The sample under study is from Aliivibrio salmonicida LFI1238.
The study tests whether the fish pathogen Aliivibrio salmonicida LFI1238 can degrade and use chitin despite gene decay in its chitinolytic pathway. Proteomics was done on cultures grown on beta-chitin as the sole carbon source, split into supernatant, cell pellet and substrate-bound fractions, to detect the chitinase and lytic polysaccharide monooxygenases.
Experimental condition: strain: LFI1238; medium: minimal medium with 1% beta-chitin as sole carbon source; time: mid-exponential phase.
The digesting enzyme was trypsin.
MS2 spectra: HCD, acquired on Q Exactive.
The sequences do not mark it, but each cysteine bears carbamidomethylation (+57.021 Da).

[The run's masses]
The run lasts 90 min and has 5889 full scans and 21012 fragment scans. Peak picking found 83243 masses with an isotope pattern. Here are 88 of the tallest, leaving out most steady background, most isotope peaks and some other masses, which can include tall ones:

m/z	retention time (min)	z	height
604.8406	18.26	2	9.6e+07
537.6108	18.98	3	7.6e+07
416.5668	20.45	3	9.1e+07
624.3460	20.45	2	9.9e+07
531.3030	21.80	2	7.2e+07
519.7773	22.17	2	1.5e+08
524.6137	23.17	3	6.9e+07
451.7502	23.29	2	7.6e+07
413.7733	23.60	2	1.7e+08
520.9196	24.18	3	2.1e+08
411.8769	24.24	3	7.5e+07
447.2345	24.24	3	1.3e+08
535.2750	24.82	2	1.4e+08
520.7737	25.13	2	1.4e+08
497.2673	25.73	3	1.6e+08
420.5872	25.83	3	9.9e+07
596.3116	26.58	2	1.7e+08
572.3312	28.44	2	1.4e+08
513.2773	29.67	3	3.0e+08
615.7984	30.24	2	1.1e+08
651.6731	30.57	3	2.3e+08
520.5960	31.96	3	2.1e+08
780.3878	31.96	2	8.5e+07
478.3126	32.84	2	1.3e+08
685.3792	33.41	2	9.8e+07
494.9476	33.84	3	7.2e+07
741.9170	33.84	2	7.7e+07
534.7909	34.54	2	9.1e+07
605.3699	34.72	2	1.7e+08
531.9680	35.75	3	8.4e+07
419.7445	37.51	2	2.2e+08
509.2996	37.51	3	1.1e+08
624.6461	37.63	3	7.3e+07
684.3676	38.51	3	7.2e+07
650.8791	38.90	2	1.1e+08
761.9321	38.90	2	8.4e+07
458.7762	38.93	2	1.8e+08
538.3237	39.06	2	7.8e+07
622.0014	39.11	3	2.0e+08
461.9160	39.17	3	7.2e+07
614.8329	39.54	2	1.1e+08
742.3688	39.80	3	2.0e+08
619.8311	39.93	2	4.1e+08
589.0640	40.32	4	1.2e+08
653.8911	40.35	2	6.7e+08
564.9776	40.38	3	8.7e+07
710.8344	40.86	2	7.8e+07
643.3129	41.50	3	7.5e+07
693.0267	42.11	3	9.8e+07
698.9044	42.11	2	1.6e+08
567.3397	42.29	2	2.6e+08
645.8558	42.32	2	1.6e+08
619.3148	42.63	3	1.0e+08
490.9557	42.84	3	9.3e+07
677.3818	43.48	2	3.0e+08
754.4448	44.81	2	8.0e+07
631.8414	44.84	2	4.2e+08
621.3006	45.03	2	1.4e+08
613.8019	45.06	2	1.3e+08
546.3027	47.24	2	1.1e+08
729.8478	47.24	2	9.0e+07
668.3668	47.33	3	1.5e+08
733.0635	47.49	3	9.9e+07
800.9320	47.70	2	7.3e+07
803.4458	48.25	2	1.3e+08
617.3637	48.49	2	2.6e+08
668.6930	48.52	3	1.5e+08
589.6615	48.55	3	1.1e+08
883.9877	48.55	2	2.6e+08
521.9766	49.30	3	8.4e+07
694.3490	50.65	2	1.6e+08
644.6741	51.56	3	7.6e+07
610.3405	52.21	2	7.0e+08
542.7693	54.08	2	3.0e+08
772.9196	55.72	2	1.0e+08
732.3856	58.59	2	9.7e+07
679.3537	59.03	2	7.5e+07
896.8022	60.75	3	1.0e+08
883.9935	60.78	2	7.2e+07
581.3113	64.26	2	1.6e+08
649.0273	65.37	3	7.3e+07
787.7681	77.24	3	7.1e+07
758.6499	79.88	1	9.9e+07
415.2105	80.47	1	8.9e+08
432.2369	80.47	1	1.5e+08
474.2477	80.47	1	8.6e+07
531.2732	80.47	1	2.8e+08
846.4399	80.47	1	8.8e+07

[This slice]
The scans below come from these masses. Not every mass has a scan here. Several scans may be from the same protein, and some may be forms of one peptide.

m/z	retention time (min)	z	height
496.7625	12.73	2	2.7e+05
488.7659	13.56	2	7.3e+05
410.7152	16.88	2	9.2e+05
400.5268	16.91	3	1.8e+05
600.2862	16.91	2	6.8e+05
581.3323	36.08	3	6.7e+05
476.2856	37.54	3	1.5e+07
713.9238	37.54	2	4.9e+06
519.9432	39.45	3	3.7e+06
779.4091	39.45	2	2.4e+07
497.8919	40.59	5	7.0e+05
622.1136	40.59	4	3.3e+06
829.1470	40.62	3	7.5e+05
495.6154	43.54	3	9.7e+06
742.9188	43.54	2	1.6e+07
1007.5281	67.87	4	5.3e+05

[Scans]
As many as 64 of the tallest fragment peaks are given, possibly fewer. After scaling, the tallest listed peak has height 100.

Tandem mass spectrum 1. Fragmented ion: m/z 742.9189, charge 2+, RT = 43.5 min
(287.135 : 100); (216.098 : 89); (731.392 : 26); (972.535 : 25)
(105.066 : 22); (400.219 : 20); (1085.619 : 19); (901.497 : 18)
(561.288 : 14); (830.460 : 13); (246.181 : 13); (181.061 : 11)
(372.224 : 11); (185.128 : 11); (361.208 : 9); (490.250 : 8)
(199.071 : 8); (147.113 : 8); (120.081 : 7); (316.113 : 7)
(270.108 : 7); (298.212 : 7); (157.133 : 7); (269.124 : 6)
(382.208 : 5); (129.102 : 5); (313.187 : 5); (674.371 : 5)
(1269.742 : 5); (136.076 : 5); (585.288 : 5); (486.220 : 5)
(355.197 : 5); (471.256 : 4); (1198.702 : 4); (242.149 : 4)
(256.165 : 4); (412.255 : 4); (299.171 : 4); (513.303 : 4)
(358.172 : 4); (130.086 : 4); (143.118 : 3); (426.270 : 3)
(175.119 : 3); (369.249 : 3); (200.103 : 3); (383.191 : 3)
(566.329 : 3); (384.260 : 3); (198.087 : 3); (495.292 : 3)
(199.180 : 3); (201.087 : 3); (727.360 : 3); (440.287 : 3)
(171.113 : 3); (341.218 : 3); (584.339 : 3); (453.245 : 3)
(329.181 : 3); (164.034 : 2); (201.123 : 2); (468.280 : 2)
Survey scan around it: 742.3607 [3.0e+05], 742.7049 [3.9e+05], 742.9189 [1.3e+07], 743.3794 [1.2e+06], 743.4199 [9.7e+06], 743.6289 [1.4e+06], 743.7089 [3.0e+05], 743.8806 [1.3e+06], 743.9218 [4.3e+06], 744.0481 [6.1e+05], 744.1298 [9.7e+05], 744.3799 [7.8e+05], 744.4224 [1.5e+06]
Likeliest peptide: SQAILAAVGIAEDVK - 99%
From: Small ribosomal subunit protein uS13 (rpsM, B6EPU6)
Explained peaks: 129.102 = y1-H2O; 130.086 = y1-NH3; 143.118 = int AV-CO; 147.113 = y1; 157.133 = int AI-CO; 171.113 = int AV; 185.128 = int AI; 198.087 = b2-H2O; 199.071 = b2-NH3; 200.103 = int QA; 201.087 = int AE; 216.098 = b2; 242.149 = int AAV; 246.181 = y2; 256.165 = int LAA; 269.124 = b3-H2O; 270.108 = b3-NH3; 287.135 = b3; 298.212 = int AIL; 299.171 = int AAVG; 313.187 = int QAI; 316.113 = int AED; 341.218 = int AVGI; 361.208 = y3; 369.249 = int AILA; 372.224 = a4; 382.208 = b4-H2O; 383.191 = b4-NH3; 400.219 = b4; 426.270 = int QAIL; 490.250 = y4; 495.292 = b5-H2O; 513.303 = b5; 561.288 = y5; 566.329 = b6-H2O; 584.339 = b6; 674.371 = y6; 731.392 = y7; 830.460 = y8; 901.497 = y9; 972.535 = y10; 1085.619 = y11; 1198.702 = y12; 1269.742 = y13

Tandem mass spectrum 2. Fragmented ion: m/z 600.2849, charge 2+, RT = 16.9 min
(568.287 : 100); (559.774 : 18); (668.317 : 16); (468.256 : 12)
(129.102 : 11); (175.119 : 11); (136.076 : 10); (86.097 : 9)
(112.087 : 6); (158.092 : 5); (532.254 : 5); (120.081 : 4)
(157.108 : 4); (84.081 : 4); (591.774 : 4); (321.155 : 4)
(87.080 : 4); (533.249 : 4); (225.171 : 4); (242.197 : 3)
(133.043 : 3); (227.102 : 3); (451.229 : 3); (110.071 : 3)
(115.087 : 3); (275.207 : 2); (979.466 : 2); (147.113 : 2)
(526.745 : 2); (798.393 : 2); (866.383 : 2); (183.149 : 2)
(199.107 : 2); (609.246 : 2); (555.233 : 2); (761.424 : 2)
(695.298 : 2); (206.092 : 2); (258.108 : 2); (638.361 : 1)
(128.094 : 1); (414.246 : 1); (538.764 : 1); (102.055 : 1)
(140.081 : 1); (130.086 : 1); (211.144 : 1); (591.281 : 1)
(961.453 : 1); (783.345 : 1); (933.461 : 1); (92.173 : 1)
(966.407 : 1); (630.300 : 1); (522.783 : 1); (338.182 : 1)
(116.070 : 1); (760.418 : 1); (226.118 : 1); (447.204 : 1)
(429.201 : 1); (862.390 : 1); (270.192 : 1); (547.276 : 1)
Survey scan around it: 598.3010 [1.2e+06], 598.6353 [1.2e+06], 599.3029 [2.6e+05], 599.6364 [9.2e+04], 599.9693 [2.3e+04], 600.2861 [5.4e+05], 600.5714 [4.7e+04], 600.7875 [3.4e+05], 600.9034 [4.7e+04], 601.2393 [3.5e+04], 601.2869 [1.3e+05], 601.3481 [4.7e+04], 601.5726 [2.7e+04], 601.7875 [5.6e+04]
Likeliest peptide: RLM(ox)DLGCYR - 99%
From: Small ribosomal subunit protein uS13 (rpsM, B6EPU6)
Explained peaks: 86.097 = immonium L/I; 112.087 = immonium R-NH3; 133.043 = immonium C(cam); 136.076 = immonium Y; 157.108 = y1-H2O; 158.092 = y1-NH3; 175.119 = y1; 242.197 = a2; 270.192 = b2; 321.155 = y2-NH3; 338.182 = y2; 468.256 = b4-CH4SO; 532.254 = b4; 555.233 = y4; 568.287 = p-CH4SO^2; 591.281 = p-H2O^2; 591.774 = p-NH3^2; 638.361 = b6-CH4SO; 668.317 = y5; 783.345 = y6; 798.393 = b7-CH4SO; 862.390 = b7; 866.383 = y7-CH4SO; 961.453 = b8-CH4SO; 979.466 = y8-CH4SO

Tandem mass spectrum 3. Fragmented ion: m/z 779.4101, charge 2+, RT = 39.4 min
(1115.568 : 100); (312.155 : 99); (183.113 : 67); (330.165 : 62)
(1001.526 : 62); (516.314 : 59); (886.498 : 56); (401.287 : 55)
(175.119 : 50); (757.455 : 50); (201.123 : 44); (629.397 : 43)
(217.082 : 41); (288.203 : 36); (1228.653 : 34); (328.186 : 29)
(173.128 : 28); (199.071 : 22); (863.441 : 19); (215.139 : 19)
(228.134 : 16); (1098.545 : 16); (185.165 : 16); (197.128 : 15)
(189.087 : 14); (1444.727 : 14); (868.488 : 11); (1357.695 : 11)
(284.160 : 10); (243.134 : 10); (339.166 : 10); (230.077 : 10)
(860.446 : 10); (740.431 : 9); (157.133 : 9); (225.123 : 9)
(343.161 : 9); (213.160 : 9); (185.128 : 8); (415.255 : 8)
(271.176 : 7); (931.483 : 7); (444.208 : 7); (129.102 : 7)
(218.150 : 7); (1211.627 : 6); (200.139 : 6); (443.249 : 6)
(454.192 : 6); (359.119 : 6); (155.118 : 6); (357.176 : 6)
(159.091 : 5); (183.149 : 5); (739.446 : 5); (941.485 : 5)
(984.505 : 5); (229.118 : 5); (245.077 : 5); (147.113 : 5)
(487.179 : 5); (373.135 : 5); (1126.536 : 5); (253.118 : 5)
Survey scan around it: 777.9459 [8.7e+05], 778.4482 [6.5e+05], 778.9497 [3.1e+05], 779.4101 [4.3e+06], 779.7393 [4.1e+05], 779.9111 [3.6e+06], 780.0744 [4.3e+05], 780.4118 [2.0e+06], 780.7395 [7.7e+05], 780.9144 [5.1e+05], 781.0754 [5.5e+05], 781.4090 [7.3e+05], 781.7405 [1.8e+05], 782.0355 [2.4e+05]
Likeliest peptide: ISELNDEQIDILR - 99%
From: Small ribosomal subunit protein uS13 (rpsM, B6EPU6)
Explained peaks: 173.128 = a2; 175.119 = y1; 183.113 = b2-H2O; 189.087 = int SE-CO; 199.071 = int SE-H2O; 200.139 = int LN-CO; 201.123 = b2; 215.139 = int EL-CO; 217.082 = int SE; 225.123 = int EL-H2O; 228.134 = int LN; 229.118 = int ID; 230.077 = int ND; 243.134 = int EL; 245.077 = int DE; 271.176 = y2-NH3; 288.203 = y2; 312.155 = b3-H2O; 330.165 = b3; 339.166 = int ELN-H2O; 343.161 = int LND; 357.176 = int ELN; 359.119 = int NDE; 373.135 = int DEQ; 401.287 = y3; 415.255 = a4; 443.249 = b4; 444.208 = int SELN; 487.179 = int NDEQ; 516.314 = y4; 629.397 = y5; 739.446 = y6-H2O; 740.431 = y6-NH3; 757.455 = y6; 868.488 = y7-H2O; 886.498 = y7; 984.505 = y8-NH3; 1001.526 = y8; 1098.545 = y9-NH3; 1115.568 = y9; 1211.627 = y10-NH3; 1228.653 = y10; 1357.695 = y11; 1444.727 = y12

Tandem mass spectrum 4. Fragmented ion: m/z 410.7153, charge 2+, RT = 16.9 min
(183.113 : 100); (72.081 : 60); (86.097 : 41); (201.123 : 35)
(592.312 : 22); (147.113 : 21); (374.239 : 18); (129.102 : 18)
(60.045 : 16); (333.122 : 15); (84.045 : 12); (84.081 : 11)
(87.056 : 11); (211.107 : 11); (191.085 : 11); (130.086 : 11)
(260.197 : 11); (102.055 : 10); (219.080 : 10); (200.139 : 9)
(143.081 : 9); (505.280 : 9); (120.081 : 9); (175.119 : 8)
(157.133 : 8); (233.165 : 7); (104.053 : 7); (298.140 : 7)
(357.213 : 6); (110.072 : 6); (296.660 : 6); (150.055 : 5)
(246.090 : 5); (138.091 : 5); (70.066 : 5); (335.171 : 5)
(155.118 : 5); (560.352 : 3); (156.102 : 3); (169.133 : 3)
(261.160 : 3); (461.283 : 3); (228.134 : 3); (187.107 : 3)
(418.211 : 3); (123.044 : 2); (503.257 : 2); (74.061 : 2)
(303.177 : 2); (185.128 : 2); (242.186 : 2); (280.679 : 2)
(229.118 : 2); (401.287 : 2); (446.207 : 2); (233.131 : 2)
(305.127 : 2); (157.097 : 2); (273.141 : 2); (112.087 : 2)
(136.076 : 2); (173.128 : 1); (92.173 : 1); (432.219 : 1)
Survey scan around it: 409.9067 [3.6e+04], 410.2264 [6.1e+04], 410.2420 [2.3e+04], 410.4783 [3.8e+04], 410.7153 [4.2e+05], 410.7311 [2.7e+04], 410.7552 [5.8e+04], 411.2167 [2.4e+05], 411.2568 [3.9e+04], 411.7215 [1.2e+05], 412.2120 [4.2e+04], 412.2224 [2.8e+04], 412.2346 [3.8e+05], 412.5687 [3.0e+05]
Likeliest peptide: EVSMNIK - 99%
From: Small ribosomal subunit protein uS13 (rpsM, B6EPU6)
Explained peaks: 60.045 = immonium S; 72.081 = immonium V; 84.045 = immonium E-H2O; 84.081 = immonium K-NH3; 86.097 = immonium L/I; 87.056 = immonium N; 102.055 = a1; 104.053 = immonium M; 129.102 = y1-H2O; 130.086 = y1-NH3; 147.113 = y1; 187.107 = int VS; 191.085 = int SM-CO; 200.139 = int NI-CO; 201.123 = a2; 211.107 = b2-H2O; 219.080 = int SM; 228.134 = int NI; 229.118 = b2; 242.186 = y2-H2O; 246.090 = int MN; 260.197 = y2; 296.660 = y5^2; 298.140 = b3-H2O; 333.122 = int SMN; 357.213 = y3-NH3; 374.239 = y3; 446.207 = int SMNI; 505.280 = y4; 592.312 = y5

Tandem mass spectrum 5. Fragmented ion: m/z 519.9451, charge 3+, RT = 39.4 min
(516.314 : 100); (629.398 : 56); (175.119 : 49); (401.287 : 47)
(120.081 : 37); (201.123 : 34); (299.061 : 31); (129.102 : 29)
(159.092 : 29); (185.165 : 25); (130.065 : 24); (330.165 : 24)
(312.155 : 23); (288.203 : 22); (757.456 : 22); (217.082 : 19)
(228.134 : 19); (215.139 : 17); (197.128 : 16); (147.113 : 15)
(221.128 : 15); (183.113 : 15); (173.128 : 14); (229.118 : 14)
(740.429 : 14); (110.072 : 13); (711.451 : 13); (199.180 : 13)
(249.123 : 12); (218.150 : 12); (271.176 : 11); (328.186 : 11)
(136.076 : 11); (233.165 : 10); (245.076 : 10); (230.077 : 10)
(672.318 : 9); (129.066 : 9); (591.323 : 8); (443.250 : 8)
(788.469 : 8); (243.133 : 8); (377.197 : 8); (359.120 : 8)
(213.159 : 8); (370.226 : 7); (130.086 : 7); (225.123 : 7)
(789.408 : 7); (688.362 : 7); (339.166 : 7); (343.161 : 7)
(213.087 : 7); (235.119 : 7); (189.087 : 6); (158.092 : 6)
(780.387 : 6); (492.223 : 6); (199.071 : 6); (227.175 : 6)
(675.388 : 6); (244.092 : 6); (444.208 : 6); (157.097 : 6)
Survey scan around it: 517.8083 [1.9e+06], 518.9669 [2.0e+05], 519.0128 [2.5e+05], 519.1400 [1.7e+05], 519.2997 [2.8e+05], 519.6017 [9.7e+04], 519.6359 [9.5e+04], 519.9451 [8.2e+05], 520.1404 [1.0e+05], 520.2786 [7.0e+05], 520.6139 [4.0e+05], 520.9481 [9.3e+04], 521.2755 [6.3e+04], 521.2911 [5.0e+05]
The same neutral mass as scan 3, in a different charge state and at about the same time. Recurring here: that scan's b3, b4, y1, y2, y3, y4, y5 and y6.
Likeliest peptide: ISELNDEQIDILR - 90%
From: Small ribosomal subunit protein uS13 (rpsM, B6EPU6)
Explained peaks: 158.092 = y1-NH3; 173.128 = a2; 175.119 = y1; 183.113 = b2-H2O; 189.087 = int SE-CO; 199.071 = int SE-H2O; 199.180 = int IL-CO; 201.123 = b2; 215.139 = int EL-CO; 217.082 = int SE; 225.123 = int EL-H2O; 227.175 = int IL; 228.134 = int LN; 229.118 = int ID; 230.077 = int ND; 243.133 = int EL; 245.076 = int DE; 271.176 = y2-NH3; 288.203 = y2; 312.155 = b3-H2O; 330.165 = b3; 343.161 = int LND; 359.120 = int NDE; 370.226 = y6-H2O^2; 401.287 = y3; 443.250 = b4; 444.208 = int SELN; 516.314 = y4; 629.398 = y5; 672.318 = b6; 740.429 = y6-NH3; 757.456 = y6

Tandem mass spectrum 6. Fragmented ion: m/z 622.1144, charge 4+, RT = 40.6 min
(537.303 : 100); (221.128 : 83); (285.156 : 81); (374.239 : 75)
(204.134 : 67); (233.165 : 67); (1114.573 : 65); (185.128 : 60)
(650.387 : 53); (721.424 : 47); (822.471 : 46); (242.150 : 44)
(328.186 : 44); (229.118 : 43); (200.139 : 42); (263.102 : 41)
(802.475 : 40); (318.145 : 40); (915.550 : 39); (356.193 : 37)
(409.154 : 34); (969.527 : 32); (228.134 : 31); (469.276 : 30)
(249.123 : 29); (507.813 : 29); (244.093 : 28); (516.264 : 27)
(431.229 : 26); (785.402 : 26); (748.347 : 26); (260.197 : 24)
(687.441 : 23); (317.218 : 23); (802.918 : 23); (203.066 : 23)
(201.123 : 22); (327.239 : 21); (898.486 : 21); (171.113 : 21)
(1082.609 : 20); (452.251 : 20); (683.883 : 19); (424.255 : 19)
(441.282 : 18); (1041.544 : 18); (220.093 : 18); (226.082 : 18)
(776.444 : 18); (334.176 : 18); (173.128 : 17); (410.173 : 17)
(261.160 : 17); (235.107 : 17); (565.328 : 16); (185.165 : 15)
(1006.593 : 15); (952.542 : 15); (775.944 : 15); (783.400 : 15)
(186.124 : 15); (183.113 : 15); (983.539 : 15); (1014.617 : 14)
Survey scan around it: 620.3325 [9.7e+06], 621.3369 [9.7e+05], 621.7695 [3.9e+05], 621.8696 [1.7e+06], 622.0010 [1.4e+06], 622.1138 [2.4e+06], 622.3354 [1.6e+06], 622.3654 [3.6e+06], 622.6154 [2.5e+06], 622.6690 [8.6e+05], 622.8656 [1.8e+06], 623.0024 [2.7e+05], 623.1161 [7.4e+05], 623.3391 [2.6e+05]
Likeliest peptide: IAGINIPDHKHAVIALTAIYGIGK - 99%
From: Small ribosomal subunit protein uS13 (rpsM, B6EPU6)
Explained peaks: 185.128 = b2; 186.124 = y2-H2O; 204.134 = y2; 228.134 = int GIG; 242.150 = b3; 285.156 = int GIN; 317.218 = y3; 334.176 = int IYG; 356.193 = int AGIN; 374.239 = y4; 441.282 = a5; 452.251 = b5-NH3; 469.276 = b5; 537.303 = y5; 565.328 = b6-NH3; 650.387 = y6; 683.883 = b13^2; 721.424 = y7; 775.944 = b15^2; 776.444 = b15^2 13C; 822.471 = y8; 952.542 = y18^2; 1006.593 = y10

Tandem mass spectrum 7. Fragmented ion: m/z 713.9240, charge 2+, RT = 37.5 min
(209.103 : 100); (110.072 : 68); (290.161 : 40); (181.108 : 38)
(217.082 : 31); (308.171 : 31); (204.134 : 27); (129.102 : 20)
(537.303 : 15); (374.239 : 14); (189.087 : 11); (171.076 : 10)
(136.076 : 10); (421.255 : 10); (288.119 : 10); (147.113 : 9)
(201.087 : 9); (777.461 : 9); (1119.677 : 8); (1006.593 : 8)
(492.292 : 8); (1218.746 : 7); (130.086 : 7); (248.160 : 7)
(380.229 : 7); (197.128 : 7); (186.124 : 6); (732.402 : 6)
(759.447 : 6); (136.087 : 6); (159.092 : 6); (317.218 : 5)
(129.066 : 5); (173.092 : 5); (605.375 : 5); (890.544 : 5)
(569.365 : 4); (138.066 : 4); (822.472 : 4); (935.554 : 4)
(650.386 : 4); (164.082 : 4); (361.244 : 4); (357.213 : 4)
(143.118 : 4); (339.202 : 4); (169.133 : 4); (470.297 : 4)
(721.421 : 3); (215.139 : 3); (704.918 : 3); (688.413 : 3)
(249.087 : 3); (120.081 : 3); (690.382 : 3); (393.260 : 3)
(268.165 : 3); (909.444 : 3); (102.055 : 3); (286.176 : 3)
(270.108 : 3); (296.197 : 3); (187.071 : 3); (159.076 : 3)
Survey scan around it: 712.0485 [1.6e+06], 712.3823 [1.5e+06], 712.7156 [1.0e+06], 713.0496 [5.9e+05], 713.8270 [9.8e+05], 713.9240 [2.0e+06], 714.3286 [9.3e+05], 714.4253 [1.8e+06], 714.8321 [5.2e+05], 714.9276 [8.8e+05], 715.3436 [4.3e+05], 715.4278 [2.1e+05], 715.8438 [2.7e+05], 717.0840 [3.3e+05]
Against scan 6, this peptide measures about 1058.60 Da lighter. The peaks in common include that scan's y2, y3, y4, y5, y6, y7, y8 and y10.
Likeliest peptide: HAVIALTAIYGIGK - 99%
From: Small ribosomal subunit protein uS13 (rpsM, B6EPU6)
Explained peaks: 110.072 = immonium H; 129.102 = y1-H2O; 130.086 = y1-NH3; 136.076 = immonium Y; 147.113 = y1; 173.092 = int TA; 181.108 = a2; 186.124 = y2-H2O; 197.128 = int LT-H2O; 204.134 = y2; 209.103 = b2; 215.139 = int LT; 268.165 = int ALT-H2O; 286.176 = int ALT; 290.161 = b3-H2O; 308.171 = b3; 317.218 = y3; 357.213 = y4-NH3; 374.239 = y4; 380.229 = b8-H2O^2; 393.260 = a4; 421.255 = b4; 492.292 = b5; 537.303 = y5; 605.375 = b6; 650.386 = y6; 688.413 = b7-H2O; 704.918 = p-H2O^2; 721.421 = y7; 759.447 = b8-H2O; 777.461 = b8; 822.472 = y8; 890.544 = b9; 935.554 = y9; 1006.593 = y10; 1119.677 = y11; 1218.746 = y12

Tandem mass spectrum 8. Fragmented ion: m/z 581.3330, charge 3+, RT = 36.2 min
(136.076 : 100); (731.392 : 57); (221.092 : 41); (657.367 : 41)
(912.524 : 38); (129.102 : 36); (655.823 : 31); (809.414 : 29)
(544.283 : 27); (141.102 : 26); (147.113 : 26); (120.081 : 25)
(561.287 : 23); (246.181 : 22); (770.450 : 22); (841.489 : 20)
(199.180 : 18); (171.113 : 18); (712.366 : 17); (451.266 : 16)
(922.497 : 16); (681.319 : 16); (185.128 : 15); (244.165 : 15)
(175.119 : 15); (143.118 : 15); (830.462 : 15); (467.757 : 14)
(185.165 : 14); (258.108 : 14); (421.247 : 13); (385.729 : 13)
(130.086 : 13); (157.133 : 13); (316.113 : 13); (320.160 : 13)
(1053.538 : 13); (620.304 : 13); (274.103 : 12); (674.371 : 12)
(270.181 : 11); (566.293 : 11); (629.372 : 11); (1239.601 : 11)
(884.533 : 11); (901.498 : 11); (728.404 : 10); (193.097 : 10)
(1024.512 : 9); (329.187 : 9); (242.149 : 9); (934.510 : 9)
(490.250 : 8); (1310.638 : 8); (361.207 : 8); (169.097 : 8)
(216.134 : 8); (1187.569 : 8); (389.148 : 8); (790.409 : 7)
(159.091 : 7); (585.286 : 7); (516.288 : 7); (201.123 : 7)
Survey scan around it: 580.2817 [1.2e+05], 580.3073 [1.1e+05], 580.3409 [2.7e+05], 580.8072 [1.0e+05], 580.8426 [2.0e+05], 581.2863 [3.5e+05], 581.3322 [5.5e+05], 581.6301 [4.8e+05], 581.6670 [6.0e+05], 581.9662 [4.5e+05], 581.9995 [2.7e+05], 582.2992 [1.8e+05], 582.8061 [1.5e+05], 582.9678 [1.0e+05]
Relative to scan 1, the neutral mass is about 257.15 Da heavier. The peaks in common include that scan's y2, y3, y4, y5, y6, y7, y8 and y9. Shifted by that mass: that scan's b3 to 544.283 (b5 here), b4 to 657.367 (b6 here), b5 to 770.450 (b7 here), b6 to 841.489 (b8 here).
Likeliest peptide: TRSQAILAAVGIAEDVK - 99%
From: Small ribosomal subunit protein uS13 (rpsM, B6EPU6)
Explained peaks: 129.102 = y1-H2O; 130.086 = y1-NH3; 147.113 = y1; 242.149 = int AAV; 246.181 = y2; 270.181 = int VGI; 316.113 = int AED; 329.187 = b6^2; 361.207 = y3; 385.729 = b7^2; 421.247 = b8^2; 490.250 = y4; 516.288 = a5; 544.283 = b5; 561.287 = y5; 629.372 = a6; 657.367 = b6; 674.371 = y6; 731.392 = y7; 770.450 = b7; 830.462 = y8; 841.489 = b8; 884.533 = a9; 901.498 = y9; 912.524 = b9
Likely also present: YGVIAGEMIKDDLYR/3 at m/z 581.63, with 175.119 = y1; 221.092 = b2; 320.160 = b3; 451.266 = y3; 566.293 = y4; 681.319 = y5; 809.414 = y6; 922.497 = y7; 1053.538 = y8; 1239.601 = y10; 1310.638 = y11

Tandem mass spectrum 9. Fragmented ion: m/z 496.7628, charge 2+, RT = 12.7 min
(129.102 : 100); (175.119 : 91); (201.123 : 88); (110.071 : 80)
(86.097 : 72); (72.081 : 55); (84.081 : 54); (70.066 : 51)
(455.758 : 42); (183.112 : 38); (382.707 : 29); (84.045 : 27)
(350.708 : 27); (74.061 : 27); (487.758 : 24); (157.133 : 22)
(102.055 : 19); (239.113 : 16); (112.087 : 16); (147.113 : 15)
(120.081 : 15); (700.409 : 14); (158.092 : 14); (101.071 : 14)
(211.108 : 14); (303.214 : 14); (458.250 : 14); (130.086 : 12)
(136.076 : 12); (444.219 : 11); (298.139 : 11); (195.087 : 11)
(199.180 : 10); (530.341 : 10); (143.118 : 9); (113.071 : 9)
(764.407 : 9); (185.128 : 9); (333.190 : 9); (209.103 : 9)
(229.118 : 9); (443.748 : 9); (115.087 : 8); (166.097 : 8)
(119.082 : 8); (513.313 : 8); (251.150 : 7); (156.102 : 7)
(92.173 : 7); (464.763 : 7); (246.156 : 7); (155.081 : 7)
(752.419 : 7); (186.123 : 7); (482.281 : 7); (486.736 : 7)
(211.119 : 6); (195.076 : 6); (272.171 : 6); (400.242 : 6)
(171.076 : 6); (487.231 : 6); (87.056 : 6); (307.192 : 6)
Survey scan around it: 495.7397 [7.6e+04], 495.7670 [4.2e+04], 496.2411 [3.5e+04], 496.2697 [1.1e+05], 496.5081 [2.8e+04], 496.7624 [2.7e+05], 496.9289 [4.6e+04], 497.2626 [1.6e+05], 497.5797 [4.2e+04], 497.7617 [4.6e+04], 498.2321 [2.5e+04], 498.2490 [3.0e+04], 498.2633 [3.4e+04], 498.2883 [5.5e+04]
Against scan 4, the neutral mass is about 172.10 Da heavier. Shared peaks include scan 4's b2. Moved by the same mass, divided by the ion's charge: that scan's y5 to 764.407 (y6 here), y5^2 to 382.707 (y6^2 here).
Likeliest peptide: EVSM(ox)NIKR - 98%
From: Small ribosomal subunit protein uS13 (rpsM, B6EPU6)
Explained peaks: 72.081 = immonium V; 84.045 = immonium E-H2O; 84.081 = immonium K-NH3; 86.097 = immonium L/I; 87.056 = immonium N; 102.055 = a1; 112.087 = immonium R-NH3; 158.092 = y1-NH3; 175.119 = y1; 201.123 = a2; 211.108 = b2-H2O; 229.118 = b2; 298.139 = b3-H2O; 303.214 = y2; 350.708 = y6-CH4SO^2; 382.707 = y6^2; 464.763 = p-CH4SO^2; 487.758 = p-H2O^2; 513.313 = y4-NH3; 530.341 = y4; 700.409 = y6-CH4SO; 764.407 = y6

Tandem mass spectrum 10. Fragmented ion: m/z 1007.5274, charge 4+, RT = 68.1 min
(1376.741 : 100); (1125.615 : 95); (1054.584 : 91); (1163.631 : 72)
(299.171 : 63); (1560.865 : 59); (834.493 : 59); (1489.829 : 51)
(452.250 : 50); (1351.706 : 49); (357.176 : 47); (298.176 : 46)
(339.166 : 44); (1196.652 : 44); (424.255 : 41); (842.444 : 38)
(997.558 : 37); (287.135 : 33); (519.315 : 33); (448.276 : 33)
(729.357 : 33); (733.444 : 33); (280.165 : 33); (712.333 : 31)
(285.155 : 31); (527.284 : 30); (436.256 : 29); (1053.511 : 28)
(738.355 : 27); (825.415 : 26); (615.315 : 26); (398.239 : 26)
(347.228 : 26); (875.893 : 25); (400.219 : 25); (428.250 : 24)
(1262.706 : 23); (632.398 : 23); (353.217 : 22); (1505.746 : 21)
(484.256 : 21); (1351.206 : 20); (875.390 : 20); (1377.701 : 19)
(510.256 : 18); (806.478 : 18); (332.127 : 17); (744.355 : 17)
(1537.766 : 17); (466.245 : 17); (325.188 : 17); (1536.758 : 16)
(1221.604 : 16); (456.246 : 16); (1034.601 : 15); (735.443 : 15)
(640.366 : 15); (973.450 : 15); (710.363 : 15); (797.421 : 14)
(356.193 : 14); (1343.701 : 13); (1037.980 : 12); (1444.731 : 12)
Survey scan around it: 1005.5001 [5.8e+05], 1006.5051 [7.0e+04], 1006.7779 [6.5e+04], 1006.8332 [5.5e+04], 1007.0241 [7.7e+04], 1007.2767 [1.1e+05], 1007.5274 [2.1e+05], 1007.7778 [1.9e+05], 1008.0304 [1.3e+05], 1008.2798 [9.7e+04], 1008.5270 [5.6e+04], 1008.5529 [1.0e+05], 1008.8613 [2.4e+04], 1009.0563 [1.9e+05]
Likeliest peptide: LNAVAEMLPVTWPEFGGIHPFAPLNQAAGYTTLATSLK at M+1 - 90%
From: Glycine dehydrogenase (decarboxylating) (gcvP, B6ES35)
Explained peaks: 280.165 = int PVT-H2O; 285.155 = int NAV; 298.176 = int PVT; 299.171 = b3; 325.188 = int PLN; 332.127 = int AEM; 347.228 = y3; 356.193 = int LNQ; 398.239 = b4; 448.276 = y4; 452.250 = b5-NH3; 484.256 = int PVTW; 519.315 = y5; 632.398 = y6; 712.333 = b7-NH3; 729.357 = b7; 733.444 = y7; 825.415 = b8-NH3; 834.493 = y8; 842.444 = b8; 997.558 = y9; 1054.584 = y10; 1125.615 = y11; 1196.652 = y12; 1351.206 = y26^2; 1351.706 = b25^2

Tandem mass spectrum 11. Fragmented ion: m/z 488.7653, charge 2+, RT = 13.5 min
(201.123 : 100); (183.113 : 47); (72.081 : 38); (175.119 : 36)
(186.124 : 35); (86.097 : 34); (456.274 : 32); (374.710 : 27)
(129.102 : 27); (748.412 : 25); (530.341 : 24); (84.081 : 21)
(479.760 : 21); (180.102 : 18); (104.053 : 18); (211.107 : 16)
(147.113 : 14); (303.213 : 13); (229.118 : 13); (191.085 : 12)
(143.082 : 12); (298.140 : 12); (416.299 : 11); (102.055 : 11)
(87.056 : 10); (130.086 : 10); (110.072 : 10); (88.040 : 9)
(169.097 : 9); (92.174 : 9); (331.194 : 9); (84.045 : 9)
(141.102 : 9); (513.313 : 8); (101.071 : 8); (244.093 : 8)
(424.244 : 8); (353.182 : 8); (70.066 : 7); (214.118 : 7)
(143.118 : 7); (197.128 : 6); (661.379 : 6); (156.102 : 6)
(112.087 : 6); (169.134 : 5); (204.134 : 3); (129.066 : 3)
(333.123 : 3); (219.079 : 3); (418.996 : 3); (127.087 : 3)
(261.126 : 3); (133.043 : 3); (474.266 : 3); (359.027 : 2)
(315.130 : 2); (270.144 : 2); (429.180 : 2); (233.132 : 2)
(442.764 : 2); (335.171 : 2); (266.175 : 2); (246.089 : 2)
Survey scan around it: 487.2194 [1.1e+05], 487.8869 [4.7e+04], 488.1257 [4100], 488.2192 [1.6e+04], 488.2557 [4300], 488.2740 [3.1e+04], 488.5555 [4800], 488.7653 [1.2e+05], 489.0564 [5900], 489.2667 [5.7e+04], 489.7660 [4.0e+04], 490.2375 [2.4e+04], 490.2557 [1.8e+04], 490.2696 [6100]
Compared with scan 9, this peptide measures about 16.00 Da lighter. Recurring here: that scan's b2, y1, y2 and y4. Moved by the same mass, divided by the ion's charge: scan 9's y6 to 748.412, y6^2 to 374.710.
Likeliest peptide: EVSMNIKR - 99%
From: Small ribosomal subunit protein uS13 (rpsM, B6EPU6)
Explained peaks: 72.081 = immonium V; 84.045 = immonium E-H2O; 84.081 = immonium K-NH3; 86.097 = immonium L/I; 87.056 = immonium N; 102.055 = a1; 104.053 = immonium M; 112.087 = immonium R-NH3; 175.119 = y1; 191.085 = int SM-CO; 201.123 = a2; 211.107 = b2-H2O; 219.079 = int SM; 229.118 = b2; 246.089 = int MN; 298.140 = b3-H2O; 303.213 = y2; 331.194 = y5^2; 333.123 = int SMN; 374.710 = y6^2; 416.299 = y3; 424.244 = y7^2; 429.180 = b4-H2O; 479.760 = p-H2O^2; 513.313 = y4-NH3; 530.341 = y4; 661.379 = y5; 748.412 = y6

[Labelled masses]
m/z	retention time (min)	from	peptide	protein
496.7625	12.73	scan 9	EVSM(ox)NIKR	rpsM
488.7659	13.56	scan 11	EVSMNIKR	rpsM
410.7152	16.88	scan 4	EVSMNIK	rpsM
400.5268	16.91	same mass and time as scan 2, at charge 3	RLM(ox)DLGCYR	rpsM
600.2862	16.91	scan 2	RLM(ox)DLGCYR	rpsM
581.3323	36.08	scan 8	TRSQAILAAVGIAEDVK	rpsM
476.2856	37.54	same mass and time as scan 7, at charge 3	HAVIALTAIYGIGK	rpsM
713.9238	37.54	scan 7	HAVIALTAIYGIGK	rpsM
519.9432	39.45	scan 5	ISELNDEQIDILR	rpsM
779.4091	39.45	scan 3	ISELNDEQIDILR	rpsM
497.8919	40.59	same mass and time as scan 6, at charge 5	IAGINIPDHKHAVIALTAIYGIGK	rpsM
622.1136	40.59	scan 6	IAGINIPDHKHAVIALTAIYGIGK	rpsM
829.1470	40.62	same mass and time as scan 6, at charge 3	IAGINIPDHKHAVIALTAIYGIGK	rpsM
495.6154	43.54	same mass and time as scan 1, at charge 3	SQAILAAVGIAEDVK	rpsM
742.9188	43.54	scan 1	SQAILAAVGIAEDVK	rpsM
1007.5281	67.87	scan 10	LNAVAEMLPVTWPEFGGIHPFAPLNQAAGYTTLATSLK at M+1	gcvP

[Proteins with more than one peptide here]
- Scans 1, 2, 3, 4, 5, 6, 7, 8, 9 and 11: 8 peptides of Small ribosomal subunit protein uS13 (rpsM, B6EPU6). These scans cover residues 4-57 and 72-87 of its 118 residues.